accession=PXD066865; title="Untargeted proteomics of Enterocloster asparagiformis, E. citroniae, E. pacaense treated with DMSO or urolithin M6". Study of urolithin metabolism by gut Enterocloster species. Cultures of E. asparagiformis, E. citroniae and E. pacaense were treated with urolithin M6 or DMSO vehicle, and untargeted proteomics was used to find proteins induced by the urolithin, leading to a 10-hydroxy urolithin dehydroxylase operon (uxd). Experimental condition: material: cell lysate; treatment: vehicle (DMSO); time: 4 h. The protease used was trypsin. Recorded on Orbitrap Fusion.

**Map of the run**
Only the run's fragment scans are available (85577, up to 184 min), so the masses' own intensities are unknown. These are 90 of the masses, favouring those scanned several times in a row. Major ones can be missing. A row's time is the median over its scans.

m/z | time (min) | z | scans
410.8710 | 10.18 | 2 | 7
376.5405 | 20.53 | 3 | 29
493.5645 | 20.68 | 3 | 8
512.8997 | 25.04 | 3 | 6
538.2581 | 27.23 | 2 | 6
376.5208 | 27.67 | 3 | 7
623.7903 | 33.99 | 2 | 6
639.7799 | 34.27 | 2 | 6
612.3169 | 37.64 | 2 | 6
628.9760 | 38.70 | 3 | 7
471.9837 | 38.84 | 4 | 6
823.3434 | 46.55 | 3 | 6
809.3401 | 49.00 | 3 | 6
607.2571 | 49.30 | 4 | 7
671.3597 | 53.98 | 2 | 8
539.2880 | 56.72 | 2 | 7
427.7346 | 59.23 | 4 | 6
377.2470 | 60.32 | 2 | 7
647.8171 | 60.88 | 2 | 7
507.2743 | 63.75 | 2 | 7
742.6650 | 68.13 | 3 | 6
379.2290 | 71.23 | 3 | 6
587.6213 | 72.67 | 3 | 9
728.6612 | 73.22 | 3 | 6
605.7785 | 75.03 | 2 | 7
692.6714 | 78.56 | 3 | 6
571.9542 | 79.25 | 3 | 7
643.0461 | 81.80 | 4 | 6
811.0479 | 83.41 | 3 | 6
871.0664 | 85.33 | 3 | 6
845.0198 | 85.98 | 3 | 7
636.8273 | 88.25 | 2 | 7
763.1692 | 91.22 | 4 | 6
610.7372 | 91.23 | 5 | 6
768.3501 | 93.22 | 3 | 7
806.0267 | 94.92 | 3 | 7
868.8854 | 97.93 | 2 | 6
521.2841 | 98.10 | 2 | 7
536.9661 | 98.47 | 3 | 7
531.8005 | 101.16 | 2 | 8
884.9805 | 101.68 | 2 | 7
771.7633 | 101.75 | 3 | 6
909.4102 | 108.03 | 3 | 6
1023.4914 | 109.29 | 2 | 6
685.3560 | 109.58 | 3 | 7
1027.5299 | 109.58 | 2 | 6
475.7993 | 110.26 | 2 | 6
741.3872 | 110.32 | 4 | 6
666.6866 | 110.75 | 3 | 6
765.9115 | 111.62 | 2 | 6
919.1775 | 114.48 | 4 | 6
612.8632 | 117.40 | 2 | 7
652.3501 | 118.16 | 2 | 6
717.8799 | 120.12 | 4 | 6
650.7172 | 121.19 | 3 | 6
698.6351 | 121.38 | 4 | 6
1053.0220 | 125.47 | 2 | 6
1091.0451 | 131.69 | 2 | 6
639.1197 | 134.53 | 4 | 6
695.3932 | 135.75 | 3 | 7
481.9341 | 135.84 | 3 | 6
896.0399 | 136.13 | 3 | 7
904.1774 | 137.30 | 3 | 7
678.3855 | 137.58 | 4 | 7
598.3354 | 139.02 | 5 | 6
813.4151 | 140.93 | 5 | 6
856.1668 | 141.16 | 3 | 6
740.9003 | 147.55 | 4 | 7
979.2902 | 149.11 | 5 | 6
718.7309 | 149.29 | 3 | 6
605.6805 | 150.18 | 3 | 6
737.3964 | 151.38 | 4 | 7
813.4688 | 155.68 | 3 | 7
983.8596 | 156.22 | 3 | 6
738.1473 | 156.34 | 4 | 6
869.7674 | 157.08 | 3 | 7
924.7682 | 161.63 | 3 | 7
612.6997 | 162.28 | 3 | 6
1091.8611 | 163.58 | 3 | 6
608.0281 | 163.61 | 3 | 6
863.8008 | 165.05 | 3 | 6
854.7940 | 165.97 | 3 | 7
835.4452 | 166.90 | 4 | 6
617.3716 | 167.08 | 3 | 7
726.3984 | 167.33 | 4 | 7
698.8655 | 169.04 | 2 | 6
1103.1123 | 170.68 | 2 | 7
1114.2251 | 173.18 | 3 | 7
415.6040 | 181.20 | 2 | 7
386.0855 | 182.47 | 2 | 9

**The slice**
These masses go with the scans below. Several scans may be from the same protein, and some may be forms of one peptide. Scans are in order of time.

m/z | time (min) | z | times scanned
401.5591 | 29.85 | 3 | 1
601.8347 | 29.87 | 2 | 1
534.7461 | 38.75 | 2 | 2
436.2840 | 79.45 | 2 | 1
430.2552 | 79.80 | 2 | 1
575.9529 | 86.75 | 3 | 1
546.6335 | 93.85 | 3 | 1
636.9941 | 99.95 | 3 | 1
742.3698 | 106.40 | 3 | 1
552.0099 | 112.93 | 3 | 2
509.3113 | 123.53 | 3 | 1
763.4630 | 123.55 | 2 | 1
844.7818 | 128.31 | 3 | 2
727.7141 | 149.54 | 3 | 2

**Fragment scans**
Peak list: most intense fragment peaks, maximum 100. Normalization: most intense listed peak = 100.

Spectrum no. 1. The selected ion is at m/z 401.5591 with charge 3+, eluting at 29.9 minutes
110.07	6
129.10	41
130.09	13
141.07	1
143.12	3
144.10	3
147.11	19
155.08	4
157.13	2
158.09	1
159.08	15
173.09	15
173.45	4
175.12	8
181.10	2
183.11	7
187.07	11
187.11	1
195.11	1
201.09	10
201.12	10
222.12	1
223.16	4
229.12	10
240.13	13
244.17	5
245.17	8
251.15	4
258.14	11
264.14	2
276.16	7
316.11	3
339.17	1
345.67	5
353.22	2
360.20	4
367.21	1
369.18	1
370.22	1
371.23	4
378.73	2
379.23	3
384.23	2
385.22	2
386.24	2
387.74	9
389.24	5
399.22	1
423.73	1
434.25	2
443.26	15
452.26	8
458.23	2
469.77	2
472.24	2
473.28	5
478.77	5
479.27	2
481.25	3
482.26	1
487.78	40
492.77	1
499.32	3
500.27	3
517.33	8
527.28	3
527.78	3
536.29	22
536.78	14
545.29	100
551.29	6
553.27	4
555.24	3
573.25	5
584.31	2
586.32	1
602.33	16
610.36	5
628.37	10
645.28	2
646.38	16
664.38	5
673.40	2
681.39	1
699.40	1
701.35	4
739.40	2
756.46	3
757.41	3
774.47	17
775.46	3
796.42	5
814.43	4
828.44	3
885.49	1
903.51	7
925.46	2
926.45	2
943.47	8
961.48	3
Assignment: IDAEKEKLEK
Confidence: 99%
Alternatives: none close
Identified fragments: {"y1-H2O": 129.10, "y1-NH3": 130.09, "y1": 147.11, "internal DA-CO": 159.08, "internal AE-CO": 173.09, "internal DA": 187.07, "internal AE": 201.09, "a2": 201.12, "b2": 229.12, "y2-H2O": 258.14, "y2": 276.16, "internal DAE": 316.11, "y3-H2O": 371.23, "y6-H2O^2": 378.73, "y6-NH3^2": 379.23, "internal KEK": 386.24, "y6^2": 387.74, "y3": 389.24, "y7-H2O^2": 443.26, "y7^2": 452.26, "y8-H2O^2": 478.77, "y8-NH3^2": 479.27, "y8^2": 487.78, "y4-H2O": 499.32, "internal EKLE": 500.27, "y4": 517.33, "y9-H2O^2": 536.29, "y9-NH3^2": 536.78, "y9^2": 545.29, "y5-H2O": 628.37, "y5": 646.38, "y6-H2O": 756.46, "y6": 774.47, "b7-H2O": 796.42, "b7": 814.43, "y7": 903.51}

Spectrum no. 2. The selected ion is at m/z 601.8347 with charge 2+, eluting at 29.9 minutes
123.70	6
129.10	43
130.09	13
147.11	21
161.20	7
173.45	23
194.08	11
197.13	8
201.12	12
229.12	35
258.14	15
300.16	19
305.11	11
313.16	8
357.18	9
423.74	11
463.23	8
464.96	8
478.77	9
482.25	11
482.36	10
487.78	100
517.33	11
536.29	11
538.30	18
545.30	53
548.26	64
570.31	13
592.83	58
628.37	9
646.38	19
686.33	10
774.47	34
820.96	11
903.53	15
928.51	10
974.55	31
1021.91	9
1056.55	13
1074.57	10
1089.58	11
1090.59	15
The same neutral mass as scan 1, in a different charge state and at about the same time. Shared peaks include that scan's b2, y1, y4, y5, y6, y7, y8^2 and y9^2.
Assignment: IDAEKEKLEK
Confidence: 99%
Alternatives: none close
Identified fragments: {"y1-H2O": 129.10, "y1-NH3": 130.09, "y1": 147.11, "a2": 201.12, "b2": 229.12, "y2-H2O": 258.14, "b3": 300.16, "y8-H2O^2": 478.77, "y8^2": 487.78, "y4": 517.33, "y9-H2O^2": 536.29, "y9^2": 545.30, "p-H2O^2": 592.83, "y5-H2O": 628.37, "y5": 646.38, "b6": 686.33, "y6": 774.47, "y7": 903.53, "y8": 974.55, "b9": 1056.55, "y9": 1089.58, "y9+i": 1090.59}

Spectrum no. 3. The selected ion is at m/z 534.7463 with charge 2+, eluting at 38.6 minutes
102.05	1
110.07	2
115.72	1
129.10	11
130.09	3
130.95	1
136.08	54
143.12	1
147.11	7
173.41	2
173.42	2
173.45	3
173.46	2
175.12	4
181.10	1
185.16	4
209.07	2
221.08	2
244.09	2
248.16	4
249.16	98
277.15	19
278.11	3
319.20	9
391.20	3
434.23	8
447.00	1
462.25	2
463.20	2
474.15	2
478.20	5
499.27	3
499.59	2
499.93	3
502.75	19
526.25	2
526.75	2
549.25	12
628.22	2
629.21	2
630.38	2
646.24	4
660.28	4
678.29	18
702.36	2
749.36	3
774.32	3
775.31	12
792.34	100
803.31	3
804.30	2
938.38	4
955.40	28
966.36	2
Assignment: LYNEDDATK
Confidence: 99%
Alternatives: none close
Identified fragments: {"immonium E": 102.05, "y1-H2O": 129.10, "y1-NH3": 130.09, "immonium Y": 136.08, "y1": 147.11, "internal NE": 244.09, "y2": 248.16, "a2": 249.16, "b2": 277.15, "internal YN": 278.11, "y3": 319.20, "b3": 391.20, "y4": 434.23, "internal NEDD": 474.15, "y8^2": 478.20, "y5": 549.25, "y6-H2O": 660.28, "y6": 678.29, "y7-H2O": 774.32, "y7-NH3": 775.31, "y7": 792.34, "b7-H2O": 803.31, "b7-NH3": 804.30, "y8-NH3": 938.38, "y8": 955.40}

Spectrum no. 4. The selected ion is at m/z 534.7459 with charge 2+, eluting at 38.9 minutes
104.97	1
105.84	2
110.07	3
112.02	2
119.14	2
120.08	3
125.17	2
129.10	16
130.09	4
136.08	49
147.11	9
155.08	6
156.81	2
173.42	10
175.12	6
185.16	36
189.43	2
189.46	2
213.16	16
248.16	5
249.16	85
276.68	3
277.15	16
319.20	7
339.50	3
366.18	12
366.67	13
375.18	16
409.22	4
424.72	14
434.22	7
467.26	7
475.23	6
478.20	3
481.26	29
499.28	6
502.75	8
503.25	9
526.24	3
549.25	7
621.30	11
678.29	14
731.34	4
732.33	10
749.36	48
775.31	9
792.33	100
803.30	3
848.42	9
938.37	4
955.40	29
The same precursor as scan 3 and at about the same time. Shared peaks include that scan's y2, y3, y4, y5, y6, y7, y8 and y8^2.
Assignment: LYNEDDATK
Confidence: 99%
Alternatives: none close
Identified fragments: {"y1-H2O": 129.10, "y1-NH3": 130.09, "immonium Y": 136.08, "y1": 147.11, "y2": 248.16, "a2": 249.16, "b2": 277.15, "y3": 319.20, "y4": 434.22, "y8^2": 478.20, "y5": 549.25, "y6": 678.29, "y7-NH3": 775.31, "y7": 792.33, "y8-NH3": 938.37, "y8": 955.40}

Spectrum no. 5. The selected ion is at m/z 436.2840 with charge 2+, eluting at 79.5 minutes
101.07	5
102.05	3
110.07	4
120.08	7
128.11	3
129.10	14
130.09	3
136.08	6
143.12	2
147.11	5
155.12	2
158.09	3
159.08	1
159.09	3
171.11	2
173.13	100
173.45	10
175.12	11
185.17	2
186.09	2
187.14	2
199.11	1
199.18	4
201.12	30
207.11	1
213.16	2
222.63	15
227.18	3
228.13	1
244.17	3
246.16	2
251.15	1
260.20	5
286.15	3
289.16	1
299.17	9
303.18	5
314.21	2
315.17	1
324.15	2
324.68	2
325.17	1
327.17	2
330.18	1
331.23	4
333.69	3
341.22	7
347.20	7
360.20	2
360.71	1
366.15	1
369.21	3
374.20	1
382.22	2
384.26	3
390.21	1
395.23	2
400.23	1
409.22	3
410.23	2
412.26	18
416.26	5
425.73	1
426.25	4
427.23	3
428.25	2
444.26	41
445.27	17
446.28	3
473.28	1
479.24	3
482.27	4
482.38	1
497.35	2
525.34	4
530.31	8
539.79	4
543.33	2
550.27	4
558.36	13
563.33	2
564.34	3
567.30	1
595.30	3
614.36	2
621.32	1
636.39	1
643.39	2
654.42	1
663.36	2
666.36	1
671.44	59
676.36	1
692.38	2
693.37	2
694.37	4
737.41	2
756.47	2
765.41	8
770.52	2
Assignment: TVLINALK
Confidence: 99%
Alternatives: none close
Identified fragments: {"y1-H2O": 129.10, "y1-NH3": 130.09, "y1": 147.11, "internal NA-CO": 158.09, "a2": 173.13, "internal VL-CO": 185.17, "internal NA": 186.09, "internal LI-CO": 199.18, "b2": 201.12, "internal VL": 213.16, "internal LI": 227.18, "internal IN": 228.13, "y2": 260.20, "internal INA": 299.17, "b3": 314.21, "y3": 331.23, "internal LIN": 341.22, "internal LINA": 412.26, "y4-NH3": 428.25, "y5": 558.36, "y6-NH3": 654.42, "y6": 671.44, "y7": 770.52}
Likely co-fragmented peptide: GTIHWVAVPTAR [z=3] - b2 159.08, y1 175.12, y2 246.16, y3 347.20, b4 409.22, y4 444.26, y5 543.33, b5 595.30, y6 614.36, b6 694.37, b7 765.41

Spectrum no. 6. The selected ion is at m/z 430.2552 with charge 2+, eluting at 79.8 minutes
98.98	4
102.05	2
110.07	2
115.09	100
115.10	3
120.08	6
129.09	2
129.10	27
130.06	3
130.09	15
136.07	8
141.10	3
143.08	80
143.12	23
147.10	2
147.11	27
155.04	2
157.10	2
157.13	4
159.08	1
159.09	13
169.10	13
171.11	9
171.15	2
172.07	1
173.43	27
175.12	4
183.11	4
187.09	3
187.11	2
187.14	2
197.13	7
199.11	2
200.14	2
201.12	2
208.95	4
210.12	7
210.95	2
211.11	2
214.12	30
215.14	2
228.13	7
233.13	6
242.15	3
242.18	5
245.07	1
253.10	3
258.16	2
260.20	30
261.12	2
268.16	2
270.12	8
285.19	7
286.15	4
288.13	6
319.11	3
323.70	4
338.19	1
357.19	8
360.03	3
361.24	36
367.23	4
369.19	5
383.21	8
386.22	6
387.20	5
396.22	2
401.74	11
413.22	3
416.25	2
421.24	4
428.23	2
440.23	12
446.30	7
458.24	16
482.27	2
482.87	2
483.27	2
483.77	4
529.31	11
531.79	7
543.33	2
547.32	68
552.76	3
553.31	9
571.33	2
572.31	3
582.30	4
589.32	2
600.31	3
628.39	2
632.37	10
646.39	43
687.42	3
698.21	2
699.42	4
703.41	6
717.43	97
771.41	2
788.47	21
Assignment: AAAVWTLK
Confidence: 99%
Alternatives: none close
Identified fragments: {"a2": 115.09, "y1-H2O": 129.10, "y1-NH3": 130.09, "b2": 143.08, "internal AV-CO": 143.12, "y1": 147.11, "immonium W": 159.09, "internal AV": 171.11, "internal TL-CO": 187.14, "internal TL-H2O": 197.13, "b3": 214.12, "internal TL": 215.14, "internal AAV": 242.15, "y2-H2O": 242.18, "internal VW-CO": 258.16, "y2": 260.20, "internal WT-H2O": 270.12, "internal VW": 286.15, "internal WT": 288.13, "y5^2": 323.70, "internal AVW": 357.19, "y3": 361.24, "internal VWT-H2O": 369.19, "internal VWT": 387.20, "p-H2O^2": 421.24, "internal AVWT": 458.24, "y4-H2O": 529.31, "y4": 547.32, "a6": 572.31, "b6-H2O": 582.30, "b6": 600.31, "y5": 646.39, "y6-H2O": 699.42, "y6": 717.43, "y7": 788.47}

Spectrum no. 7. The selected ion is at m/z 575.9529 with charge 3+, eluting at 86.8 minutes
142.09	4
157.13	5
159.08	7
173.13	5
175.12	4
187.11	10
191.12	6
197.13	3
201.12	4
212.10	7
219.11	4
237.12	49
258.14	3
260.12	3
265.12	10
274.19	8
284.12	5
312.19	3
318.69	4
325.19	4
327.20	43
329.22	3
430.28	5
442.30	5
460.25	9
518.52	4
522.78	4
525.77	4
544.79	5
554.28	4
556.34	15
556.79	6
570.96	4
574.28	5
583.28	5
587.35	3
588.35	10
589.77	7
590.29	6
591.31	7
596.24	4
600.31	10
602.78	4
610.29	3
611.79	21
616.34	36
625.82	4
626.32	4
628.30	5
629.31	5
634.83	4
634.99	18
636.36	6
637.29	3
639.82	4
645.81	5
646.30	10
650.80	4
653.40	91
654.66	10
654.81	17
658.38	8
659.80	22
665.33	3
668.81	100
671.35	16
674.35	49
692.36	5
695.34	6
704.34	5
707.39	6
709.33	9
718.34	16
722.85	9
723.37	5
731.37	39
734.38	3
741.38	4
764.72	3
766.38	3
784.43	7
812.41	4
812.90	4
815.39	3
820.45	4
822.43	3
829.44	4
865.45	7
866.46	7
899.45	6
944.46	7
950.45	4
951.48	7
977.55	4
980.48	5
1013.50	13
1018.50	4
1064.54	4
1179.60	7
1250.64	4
Assignment: TYNPADIEDRLYQK
Confidence: 99%
Alternatives: none close
Identified fragments: {"a2": 237.12, "y2-NH3": 258.14, "b2": 265.12, "y9^2": 590.29, "y10^2": 625.82, "y10^2+i": 626.32, "y11-H2O^2": 665.33, "y11^2": 674.35, "y12-NH3^2": 722.85, "y12^2": 731.37, "y13^2": 812.90, "y6": 822.43, "y7": 951.48, "y9": 1179.60, "y10": 1250.64}
Likely co-fragmented peptide: TRDNIAIDNVGEALAR [z=3] - y1 175.12, y4 430.28, b5 600.31, y6 616.34, b6 671.35, b7 784.43, y8 829.44, b8 899.45, b9 1013.50

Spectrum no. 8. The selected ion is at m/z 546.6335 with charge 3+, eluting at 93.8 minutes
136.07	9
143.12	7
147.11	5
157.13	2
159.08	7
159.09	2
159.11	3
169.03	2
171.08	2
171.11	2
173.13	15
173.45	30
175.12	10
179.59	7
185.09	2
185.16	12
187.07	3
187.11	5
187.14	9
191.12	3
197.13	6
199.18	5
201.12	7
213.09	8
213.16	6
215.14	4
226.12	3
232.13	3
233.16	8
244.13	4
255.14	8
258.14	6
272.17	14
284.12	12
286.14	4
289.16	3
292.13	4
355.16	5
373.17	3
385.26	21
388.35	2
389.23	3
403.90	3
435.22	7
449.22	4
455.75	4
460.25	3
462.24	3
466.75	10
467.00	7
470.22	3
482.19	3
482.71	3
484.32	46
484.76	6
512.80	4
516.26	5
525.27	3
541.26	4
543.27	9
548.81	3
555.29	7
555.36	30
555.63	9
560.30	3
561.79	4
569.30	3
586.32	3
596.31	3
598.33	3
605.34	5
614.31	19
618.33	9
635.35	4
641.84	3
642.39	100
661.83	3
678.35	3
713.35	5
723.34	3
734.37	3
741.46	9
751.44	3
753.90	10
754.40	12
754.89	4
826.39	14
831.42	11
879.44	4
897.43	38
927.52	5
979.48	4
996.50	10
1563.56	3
Assignment: DKEGIAPDAVSAVIPR
Confidence: 99%
Alternatives: none close
Identified fragments: {"internal GI-CO": 143.12, "internal SA": 159.08, "internal VS-CO": 159.11, "internal GI": 171.11, "y1": 175.12, "internal PD-CO": 185.09, "internal VI-CO": 185.16, "internal EG": 187.07, "internal VS": 187.11, "internal PD": 213.09, "internal VI": 213.16, "b2-H2O": 226.12, "b2": 244.13, "y2-NH3": 255.14, "internal KE": 258.14, "y2": 272.17, "internal APD": 284.12, "internal DAV": 286.14, "b3-H2O": 355.16, "b3": 373.17, "y3": 385.26, "b9^2": 449.22, "internal PDAVS": 470.22, "y4": 484.32, "y10^2": 512.80, "b5-H2O": 525.27, "internal PDAVSA": 541.26, "b5": 543.27, "y5": 555.36, "a6": 586.32, "b6-H2O": 596.31, "b6": 614.31, "y6": 642.39, "y7": 741.46, "b8": 826.39, "b9": 897.43, "y9": 927.52, "b10": 996.50}

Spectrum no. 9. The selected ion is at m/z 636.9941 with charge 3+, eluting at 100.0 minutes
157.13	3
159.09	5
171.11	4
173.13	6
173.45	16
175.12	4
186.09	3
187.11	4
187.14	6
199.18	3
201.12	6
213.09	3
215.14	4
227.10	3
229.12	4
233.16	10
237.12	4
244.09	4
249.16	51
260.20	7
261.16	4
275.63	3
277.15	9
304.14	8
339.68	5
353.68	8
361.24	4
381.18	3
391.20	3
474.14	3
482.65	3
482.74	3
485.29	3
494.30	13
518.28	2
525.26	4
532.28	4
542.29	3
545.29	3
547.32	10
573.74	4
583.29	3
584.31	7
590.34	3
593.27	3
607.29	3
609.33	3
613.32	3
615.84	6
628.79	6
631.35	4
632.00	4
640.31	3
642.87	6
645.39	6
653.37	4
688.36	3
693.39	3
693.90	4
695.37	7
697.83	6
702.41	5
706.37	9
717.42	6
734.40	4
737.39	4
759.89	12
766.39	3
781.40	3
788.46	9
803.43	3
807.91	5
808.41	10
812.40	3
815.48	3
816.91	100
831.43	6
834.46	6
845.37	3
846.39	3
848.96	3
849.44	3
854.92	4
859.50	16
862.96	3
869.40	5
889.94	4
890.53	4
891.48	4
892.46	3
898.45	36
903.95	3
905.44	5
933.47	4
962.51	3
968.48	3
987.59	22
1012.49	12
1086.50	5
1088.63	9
Against scan 3, this peptide measures about 840.48 Da heavier. The peaks in common include scan 3's b2 and b3. Moved by the same mass, divided by the ion's charge: that scan's y1 to 987.59 (y9 here), y8^2 to 898.45 (y16^2 here).
Assignment: LYNEDDATKAAAVWTLK
Confidence: 99%
Alternatives: none close
Identified fragments: {"immonium W": 159.09, "internal AV": 171.11, "internal TL-CO": 187.14, "internal TL": 215.14, "internal NE": 244.09, "a2": 249.16, "y2": 260.20, "b2": 277.15, "y3": 361.24, "b3": 391.20, "y9-H2O^2": 485.29, "y9^2": 494.30, "y4": 547.32, "y13^2": 695.37, "y6": 717.42, "y14^2": 759.89, "y7": 788.46, "y15-H2O^2": 807.91, "y15-NH3^2": 808.41, "y15^2": 816.91, "y8": 859.50, "y16-NH3^2": 889.94, "y16^2": 898.45, "y9": 987.59}

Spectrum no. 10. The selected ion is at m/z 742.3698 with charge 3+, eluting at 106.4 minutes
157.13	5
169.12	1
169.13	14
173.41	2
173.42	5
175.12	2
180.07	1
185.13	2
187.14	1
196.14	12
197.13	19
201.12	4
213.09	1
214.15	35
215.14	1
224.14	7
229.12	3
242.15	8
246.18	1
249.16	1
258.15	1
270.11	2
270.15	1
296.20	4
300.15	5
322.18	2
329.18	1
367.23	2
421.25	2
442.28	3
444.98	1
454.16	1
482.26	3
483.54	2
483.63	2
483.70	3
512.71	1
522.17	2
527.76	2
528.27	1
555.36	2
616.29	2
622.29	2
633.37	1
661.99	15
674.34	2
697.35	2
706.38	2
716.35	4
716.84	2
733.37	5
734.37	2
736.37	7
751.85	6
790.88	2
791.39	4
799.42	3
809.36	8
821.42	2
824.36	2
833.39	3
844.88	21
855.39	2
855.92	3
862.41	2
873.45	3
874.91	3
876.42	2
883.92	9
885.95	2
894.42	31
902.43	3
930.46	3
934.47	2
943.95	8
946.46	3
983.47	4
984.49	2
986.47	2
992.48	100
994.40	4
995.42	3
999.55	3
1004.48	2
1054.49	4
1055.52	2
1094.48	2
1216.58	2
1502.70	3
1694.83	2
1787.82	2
Assignment: QIPVVADAYVDREFGTGC[+58.0055]VK
Confidence: 90%
Alternatives: none close
Identified fragments: {"internal PV-CO": 169.13, "internal PV": 197.13, "a2": 214.15, "b2-H2O": 224.14, "b2": 242.15, "y2": 246.18, "internal PVV": 296.20, "b3-NH3": 322.18, "internal PVVA": 367.23, "b4-NH3": 421.25, "internal PVVAD": 482.26, "y9^2": 527.76, "y6": 622.29, "y18^3": 661.99, "b7-NH3": 706.38, "p-H2O^3": 736.37, "y13^2": 751.85, "y14^2": 809.36, "y15^2": 844.88, "y16^2": 894.42, "y17^2": 943.95, "y18-H2O^2": 983.47, "y18^2": 992.48, "y9": 1054.49, "y13": 1502.70, "y16": 1787.82}

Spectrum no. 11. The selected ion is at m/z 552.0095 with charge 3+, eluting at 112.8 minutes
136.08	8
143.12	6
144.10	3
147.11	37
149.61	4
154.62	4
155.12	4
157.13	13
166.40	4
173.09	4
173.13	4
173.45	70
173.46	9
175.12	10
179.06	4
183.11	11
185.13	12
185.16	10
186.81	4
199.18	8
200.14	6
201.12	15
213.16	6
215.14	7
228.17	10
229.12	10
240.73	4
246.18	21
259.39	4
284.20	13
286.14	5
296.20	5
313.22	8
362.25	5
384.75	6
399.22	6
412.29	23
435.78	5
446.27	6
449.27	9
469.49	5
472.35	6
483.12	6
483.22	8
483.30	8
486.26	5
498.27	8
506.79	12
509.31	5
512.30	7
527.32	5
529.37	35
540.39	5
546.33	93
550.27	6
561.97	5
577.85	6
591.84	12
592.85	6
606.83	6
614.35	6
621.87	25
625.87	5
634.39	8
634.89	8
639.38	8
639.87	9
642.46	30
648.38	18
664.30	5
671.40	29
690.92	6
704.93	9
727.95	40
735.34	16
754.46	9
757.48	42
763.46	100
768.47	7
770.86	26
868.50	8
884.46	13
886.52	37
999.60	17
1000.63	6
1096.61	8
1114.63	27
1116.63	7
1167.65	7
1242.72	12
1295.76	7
Assignment: KAIVKDLEDLGLLVK
Confidence: 99%
Alternatives: none close
Identified fragments: {"y1": 147.11, "internal AI-CO": 157.13, "b2-NH3": 183.11, "internal AI": 185.13, "internal IV-CO": 185.16, "b2": 200.14, "internal DL-CO": 201.12, "internal IV": 213.16, "y4-NH3^2": 228.17, "internal DL": 229.12, "y2": 246.18, "internal AIV": 284.20, "internal DLG": 286.14, "b3-NH3": 296.20, "b3": 313.22, "b7^2": 384.75, "internal DLGL": 399.22, "b4": 412.29, "b8^2": 449.27, "y4": 472.35, "internal KDLE": 486.26, "b9-NH3^2": 498.27, "b9^2": 506.79, "y5": 529.37, "b5": 540.39, "p-NH3^3": 546.33, "b11^2": 591.84, "y11^2": 621.87, "b12-H2O^2": 639.38, "b12-NH3^2": 639.87, "y6": 642.46, "b12^2": 648.38, "y12^2": 671.40, "b13^2": 704.93, "y13^2": 727.95, "b14^2": 754.46, "y7": 757.48, "y14^2": 763.46, "y8-H2O": 868.50, "y8": 886.52, "y9": 999.60, "y10-H2O": 1096.61, "y10": 1114.63, "y11": 1242.72, "b12": 1295.76}

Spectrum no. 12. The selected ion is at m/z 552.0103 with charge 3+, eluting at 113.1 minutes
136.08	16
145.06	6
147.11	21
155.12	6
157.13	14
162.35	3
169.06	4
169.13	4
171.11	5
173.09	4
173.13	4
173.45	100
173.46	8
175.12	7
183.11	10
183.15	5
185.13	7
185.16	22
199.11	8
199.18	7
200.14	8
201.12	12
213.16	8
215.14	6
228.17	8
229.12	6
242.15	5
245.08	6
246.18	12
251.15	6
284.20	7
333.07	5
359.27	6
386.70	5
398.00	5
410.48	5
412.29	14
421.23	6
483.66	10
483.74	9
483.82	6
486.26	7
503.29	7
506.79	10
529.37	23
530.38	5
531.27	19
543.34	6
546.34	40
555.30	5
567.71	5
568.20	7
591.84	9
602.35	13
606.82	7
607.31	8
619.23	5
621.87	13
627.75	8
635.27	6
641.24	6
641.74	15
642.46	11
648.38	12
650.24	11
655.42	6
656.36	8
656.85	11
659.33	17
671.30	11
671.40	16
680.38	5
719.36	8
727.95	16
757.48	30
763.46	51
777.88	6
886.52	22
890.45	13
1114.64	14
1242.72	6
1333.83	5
Same precursor as scan 11 and at about the same time. Recurring here: scan 11's y7, y8, y10, y11, y11^2, y12^2, y13^2 and y14^2.
Assignment: KAIVKDLEDLGLLVK
Confidence: 99%
Alternatives: none close
Identified fragments: {"y1": 147.11, "b2-NH3": 183.11, "b2": 200.14, "y2-H2O": 228.17, "y2": 246.18, "internal AIV": 284.20, "y3": 359.27, "b4": 412.29, "internal KDLE": 486.26, "b9^2": 506.79, "y5": 529.37, "p-NH3^3": 546.34, "b11^2": 591.84, "y11^2": 621.87, "y6": 642.46, "b12^2": 648.38, "b6": 655.42, "y12^2": 671.40, "y13^2": 727.95, "y7": 757.48, "y14^2": 763.46, "y8": 886.52, "y10": 1114.64, "y11": 1242.72}

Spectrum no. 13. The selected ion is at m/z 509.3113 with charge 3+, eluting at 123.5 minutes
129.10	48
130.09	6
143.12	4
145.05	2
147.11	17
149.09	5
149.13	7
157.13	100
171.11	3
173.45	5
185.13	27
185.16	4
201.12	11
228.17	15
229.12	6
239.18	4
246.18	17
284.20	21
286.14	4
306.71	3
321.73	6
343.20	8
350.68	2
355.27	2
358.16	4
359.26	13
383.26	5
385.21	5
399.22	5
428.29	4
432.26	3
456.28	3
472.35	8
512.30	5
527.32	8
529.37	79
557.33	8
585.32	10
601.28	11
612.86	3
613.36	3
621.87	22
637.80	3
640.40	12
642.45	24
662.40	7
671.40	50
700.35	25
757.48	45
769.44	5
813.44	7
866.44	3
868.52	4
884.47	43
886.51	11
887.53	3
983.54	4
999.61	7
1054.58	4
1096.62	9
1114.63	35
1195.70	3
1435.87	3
Relative to scan 11, this peptide measures about 128.09 Da lighter. Recurring here: scan 11's y4, y5, y6, y7, y9, y10, y11^2 and y12^2. Moved by the same mass: that scan's b3 to 185.13 (b2 here), b4 to 284.20 (b3 here).
Assignment: AIVKDLEDLGLLVK
Confidence: 99%
Alternatives: none close
Identified fragments: {"y1-H2O": 129.10, "y1-NH3": 130.09, "internal LG-CO": 143.12, "y1": 147.11, "a2": 157.13, "internal LG": 171.11, "b2": 185.13, "internal DL-CO": 201.12, "y2-H2O": 228.17, "internal DL": 229.12, "y2": 246.18, "b3": 284.20, "internal DLG": 286.14, "y6^2": 321.73, "internal VKD": 343.20, "y3": 359.26, "internal GLLV": 383.26, "internal DLGL": 399.22, "internal IVKD": 456.28, "y4": 472.35, "b5": 527.32, "y5": 529.37, "y11-H2O^2": 612.86, "y11-NH3^2": 613.36, "y11^2": 621.87, "b6": 640.40, "y6": 642.45, "y12-H2O^2": 662.40, "y12^2": 671.40, "y7": 757.48, "b7": 769.44, "y8-H2O": 868.52, "b8": 884.47, "y9": 999.61, "b10": 1054.58, "y10-H2O": 1096.62, "y10": 1114.63}

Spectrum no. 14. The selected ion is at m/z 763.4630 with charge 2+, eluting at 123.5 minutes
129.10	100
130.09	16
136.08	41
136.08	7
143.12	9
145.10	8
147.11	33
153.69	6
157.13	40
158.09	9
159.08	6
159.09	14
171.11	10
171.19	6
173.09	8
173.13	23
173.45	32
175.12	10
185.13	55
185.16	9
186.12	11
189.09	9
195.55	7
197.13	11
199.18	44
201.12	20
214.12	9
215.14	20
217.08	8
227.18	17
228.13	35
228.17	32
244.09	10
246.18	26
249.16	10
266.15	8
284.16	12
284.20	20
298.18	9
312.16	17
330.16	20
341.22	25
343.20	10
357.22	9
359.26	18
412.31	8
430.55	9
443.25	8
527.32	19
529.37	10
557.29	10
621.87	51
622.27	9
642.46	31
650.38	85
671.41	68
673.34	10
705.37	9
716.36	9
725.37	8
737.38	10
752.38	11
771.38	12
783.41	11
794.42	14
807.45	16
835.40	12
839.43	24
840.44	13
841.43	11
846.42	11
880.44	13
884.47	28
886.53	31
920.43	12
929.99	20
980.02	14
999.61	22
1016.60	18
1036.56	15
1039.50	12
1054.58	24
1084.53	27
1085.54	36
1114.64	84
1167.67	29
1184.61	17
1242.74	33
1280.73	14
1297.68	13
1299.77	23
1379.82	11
The same neutral mass as scan 13, at another charge and at about the same time. Shared peaks include scan 13's y2, y3, y5, y6, y9, y10, y11^2 and y12^2.
Assignment: AIVKDLEDLGLLVK
Confidence: 99%
Alternatives: none close
Identified fragments: {"y1-H2O": 129.10, "y1-NH3": 130.09, "y1": 147.11, "a2": 157.13, "b2": 185.13, "y2-H2O": 228.17, "y2": 246.18, "b3": 284.20, "internal VKD": 343.20, "internal KDL": 357.22, "y3": 359.26, "b5": 527.32, "y5": 529.37, "y11^2": 621.87, "y6": 642.46, "y12^2": 671.41, "b8": 884.47, "y8": 886.53, "y9": 999.61, "b10-H2O": 1036.56, "b10": 1054.58, "y10": 1114.64, "b11": 1167.67, "y11": 1242.74, "b12": 1280.73, "b13": 1379.82}

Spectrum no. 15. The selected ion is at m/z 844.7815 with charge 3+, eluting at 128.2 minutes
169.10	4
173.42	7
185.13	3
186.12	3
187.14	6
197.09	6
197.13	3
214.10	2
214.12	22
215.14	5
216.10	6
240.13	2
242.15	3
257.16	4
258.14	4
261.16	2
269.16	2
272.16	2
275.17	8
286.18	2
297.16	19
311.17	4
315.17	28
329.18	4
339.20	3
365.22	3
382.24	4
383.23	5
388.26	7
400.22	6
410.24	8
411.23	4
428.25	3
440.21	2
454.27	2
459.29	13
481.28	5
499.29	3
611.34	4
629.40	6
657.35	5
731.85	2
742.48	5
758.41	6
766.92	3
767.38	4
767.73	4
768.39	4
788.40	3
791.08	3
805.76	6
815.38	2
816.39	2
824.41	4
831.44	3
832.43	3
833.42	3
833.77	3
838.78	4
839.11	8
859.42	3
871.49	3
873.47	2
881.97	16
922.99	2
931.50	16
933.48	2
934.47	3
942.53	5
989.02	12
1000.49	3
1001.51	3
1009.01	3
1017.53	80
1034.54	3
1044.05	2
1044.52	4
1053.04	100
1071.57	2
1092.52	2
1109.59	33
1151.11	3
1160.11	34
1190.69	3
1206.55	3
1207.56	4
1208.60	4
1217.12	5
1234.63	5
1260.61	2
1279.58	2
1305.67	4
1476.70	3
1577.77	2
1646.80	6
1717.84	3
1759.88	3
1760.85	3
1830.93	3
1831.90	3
Assignment: VNTLAGDVTENLDRYELGIALQK
Confidence: 99%
Alternatives: none close
Identified fragments: {"internal LA": 185.13, "a2": 186.12, "internal TL-CO": 187.14, "b2-NH3": 197.09, "internal TL-H2O": 197.13, "b2": 214.12, "internal TL": 215.14, "internal NT": 216.10, "internal LQ": 242.15, "y2-H2O": 257.16, "y2-NH3": 258.14, "y2": 275.17, "internal TLA": 286.18, "b3-H2O": 297.16, "internal NTL-H2O": 311.17, "b3": 315.17, "internal NTL": 329.18, "y3": 388.26, "internal NTLA": 400.22, "b4-H2O": 410.24, "b4": 428.25, "y4": 459.29, "b5-H2O": 481.28, "b5": 499.29, "y6": 629.40, "y7": 742.48, "y13-NH3^2": 758.41, "y13^2": 766.92, "y14^2": 831.44, "p-H2O^3": 838.78, "p-NH3^3": 839.11, "y15^2": 881.97, "y16-NH3^2": 922.99, "y16^2": 931.50, "y17^2": 989.02, "b10": 1000.49, "y18-NH3^2": 1009.01, "y18^2": 1017.53, "y19-H2O^2": 1044.05, "y19-NH3^2": 1044.52, "y19^2": 1053.04, "y20^2": 1109.59, "y21-H2O^2": 1151.11, "y21^2": 1160.11, "y10": 1190.69, "y22^2": 1217.12}

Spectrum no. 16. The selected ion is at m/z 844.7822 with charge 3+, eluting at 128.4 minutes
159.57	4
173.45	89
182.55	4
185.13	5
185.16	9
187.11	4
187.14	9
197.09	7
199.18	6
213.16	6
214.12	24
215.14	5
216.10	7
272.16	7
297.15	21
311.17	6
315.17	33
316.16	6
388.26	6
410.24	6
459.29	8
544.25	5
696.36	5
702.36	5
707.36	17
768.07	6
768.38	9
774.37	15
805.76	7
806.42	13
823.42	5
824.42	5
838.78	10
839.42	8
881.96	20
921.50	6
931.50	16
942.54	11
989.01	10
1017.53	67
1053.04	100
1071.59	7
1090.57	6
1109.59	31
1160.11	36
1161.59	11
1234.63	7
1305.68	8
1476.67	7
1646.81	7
The same precursor as scan 15 and at about the same time. The peaks in common include scan 15's y4, y15^2, y16^2, y17^2, y18^2, y19^2, y20^2 and y21^2.
Assignment: VNTLAGDVTENLDRYELGIALQK
Confidence: 90%
Alternatives: none close
Identified fragments: {"internal LA": 185.13, "internal TL-CO": 187.14, "b2-NH3": 197.09, "b2": 214.12, "internal TL": 215.14, "internal NT": 216.10, "b3-H2O": 297.15, "b3": 315.17, "y3": 388.26, "b4-H2O": 410.24, "y4": 459.29, "p-H2O^3": 838.78, "y15^2": 881.96, "y16^2": 931.50, "y17^2": 989.01, "y18^2": 1017.53, "y19^2": 1053.04, "y20^2": 1109.59, "y21^2": 1160.11}

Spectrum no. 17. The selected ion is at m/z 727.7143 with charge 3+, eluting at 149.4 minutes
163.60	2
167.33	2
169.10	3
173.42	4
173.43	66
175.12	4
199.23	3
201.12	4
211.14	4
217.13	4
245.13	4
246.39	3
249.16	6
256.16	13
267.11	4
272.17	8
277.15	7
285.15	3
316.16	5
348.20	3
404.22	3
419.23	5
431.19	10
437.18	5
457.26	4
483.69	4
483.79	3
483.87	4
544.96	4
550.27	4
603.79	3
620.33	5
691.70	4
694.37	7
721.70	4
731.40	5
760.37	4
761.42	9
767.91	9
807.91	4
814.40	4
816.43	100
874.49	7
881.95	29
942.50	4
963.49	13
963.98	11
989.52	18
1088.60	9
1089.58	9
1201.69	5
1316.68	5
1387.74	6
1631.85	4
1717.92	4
Assignment: AAIYMPFADLVDISKEIER
Confidence: 99%
Alternatives: none close
Identified fragments: {"y1": 175.12, "internal IS": 201.12, "internal PF-CO": 217.13, "internal PF": 245.13, "internal IY-CO": 249.16, "b3": 256.16, "internal IY": 277.15, "internal PFA": 316.16, "b4": 419.23, "internal PFAD": 431.19, "b5": 550.27, "y12^2": 694.37, "p-H2O^3": 721.70, "y6": 761.42, "y13^2": 767.91, "y14-NH3^2": 807.91, "y14^2": 816.43, "y7": 874.49, "y15^2": 881.95, "y16^2": 963.49, "y8": 989.52, "y9": 1088.60, "y10": 1201.69, "y11": 1316.68, "y12": 1387.74, "y14": 1631.85}

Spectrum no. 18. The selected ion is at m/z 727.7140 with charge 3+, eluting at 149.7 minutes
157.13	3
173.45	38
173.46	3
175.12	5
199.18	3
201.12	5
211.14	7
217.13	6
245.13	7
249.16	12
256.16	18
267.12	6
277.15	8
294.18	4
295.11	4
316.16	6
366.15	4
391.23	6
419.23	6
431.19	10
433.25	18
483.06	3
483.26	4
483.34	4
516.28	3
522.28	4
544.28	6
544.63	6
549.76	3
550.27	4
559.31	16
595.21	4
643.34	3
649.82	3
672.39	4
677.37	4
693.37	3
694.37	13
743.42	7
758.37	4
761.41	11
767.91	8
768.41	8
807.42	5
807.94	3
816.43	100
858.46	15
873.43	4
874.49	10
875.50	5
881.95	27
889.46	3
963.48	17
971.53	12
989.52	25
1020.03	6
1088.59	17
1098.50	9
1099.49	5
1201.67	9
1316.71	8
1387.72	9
Same precursor as scan 17 and at about the same time. Shared peaks include scan 17's y9, y10, y11, y12^2, y13^2, y14^2, y15^2 and y16^2.
Assignment: AAIYMPFADLVDISKEIER
Confidence: 99%
Alternatives: none close
Identified fragments: {"y1": 175.12, "internal IS": 201.12, "internal PF-CO": 217.13, "internal PF": 245.13, "internal IY-CO": 249.16, "b3": 256.16, "internal YM-CO": 267.12, "internal IY": 277.15, "internal YM": 295.11, "internal PFA": 316.16, "a4": 391.23, "b4": 419.23, "internal PFAD": 431.19, "a5": 522.28, "internal PFADL": 544.28, "b5": 550.27, "internal PFADLV": 643.34, "y12^2": 694.37, "y6": 761.41, "y13^2": 767.91, "y13^2+i": 768.41, "y14-H2O^2": 807.42, "y14^2": 816.43, "y15-NH3^2": 873.43, "y7": 874.49, "y15^2": 881.95, "y16^2": 963.48, "y8": 989.52, "y17^2": 1020.03, "y9": 1088.59, "y10": 1201.67, "y11": 1316.71}

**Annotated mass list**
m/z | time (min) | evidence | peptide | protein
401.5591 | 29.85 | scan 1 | IDAEKEKLEK | valS
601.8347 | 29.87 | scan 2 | IDAEKEKLEK | valS
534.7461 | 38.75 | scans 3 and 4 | LYNEDDATK | valS
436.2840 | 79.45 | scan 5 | TVLINALK | valS
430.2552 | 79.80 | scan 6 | AAAVWTLK | valS
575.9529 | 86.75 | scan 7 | TYNPADIEDRLYQK | valS
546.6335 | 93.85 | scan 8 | DKEGIAPDAVSAVIPR | valS
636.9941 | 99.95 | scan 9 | LYNEDDATKAAAVWTLK | valS
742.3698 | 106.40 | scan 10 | QIPVVADAYVDREFGTGC[+58.0055]VK | valS
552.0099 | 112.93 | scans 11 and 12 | KAIVKDLEDLGLLVK | valS
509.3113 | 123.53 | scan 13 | AIVKDLEDLGLLVK | valS
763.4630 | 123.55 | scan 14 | AIVKDLEDLGLLVK | valS
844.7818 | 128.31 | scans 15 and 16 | VNTLAGDVTENLDRYELGIALQK | valS
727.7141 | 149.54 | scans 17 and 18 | AAIYMPFADLVDISKEIER | valS

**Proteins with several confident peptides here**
- Scans 1, 2, 3, 4, 5, 6, 7, 8, 9, 10, 11, 12, 13, 14, 15, 16, 17 and 18: 12 peptides of Valine--tRNA ligase (valS, C0D147, [Clostridium] asparagiforme). These scans cover residues 7-20, 255-274, 320-334, 614-636, 657-681, 787-821 and 854-863 of its 880 residues.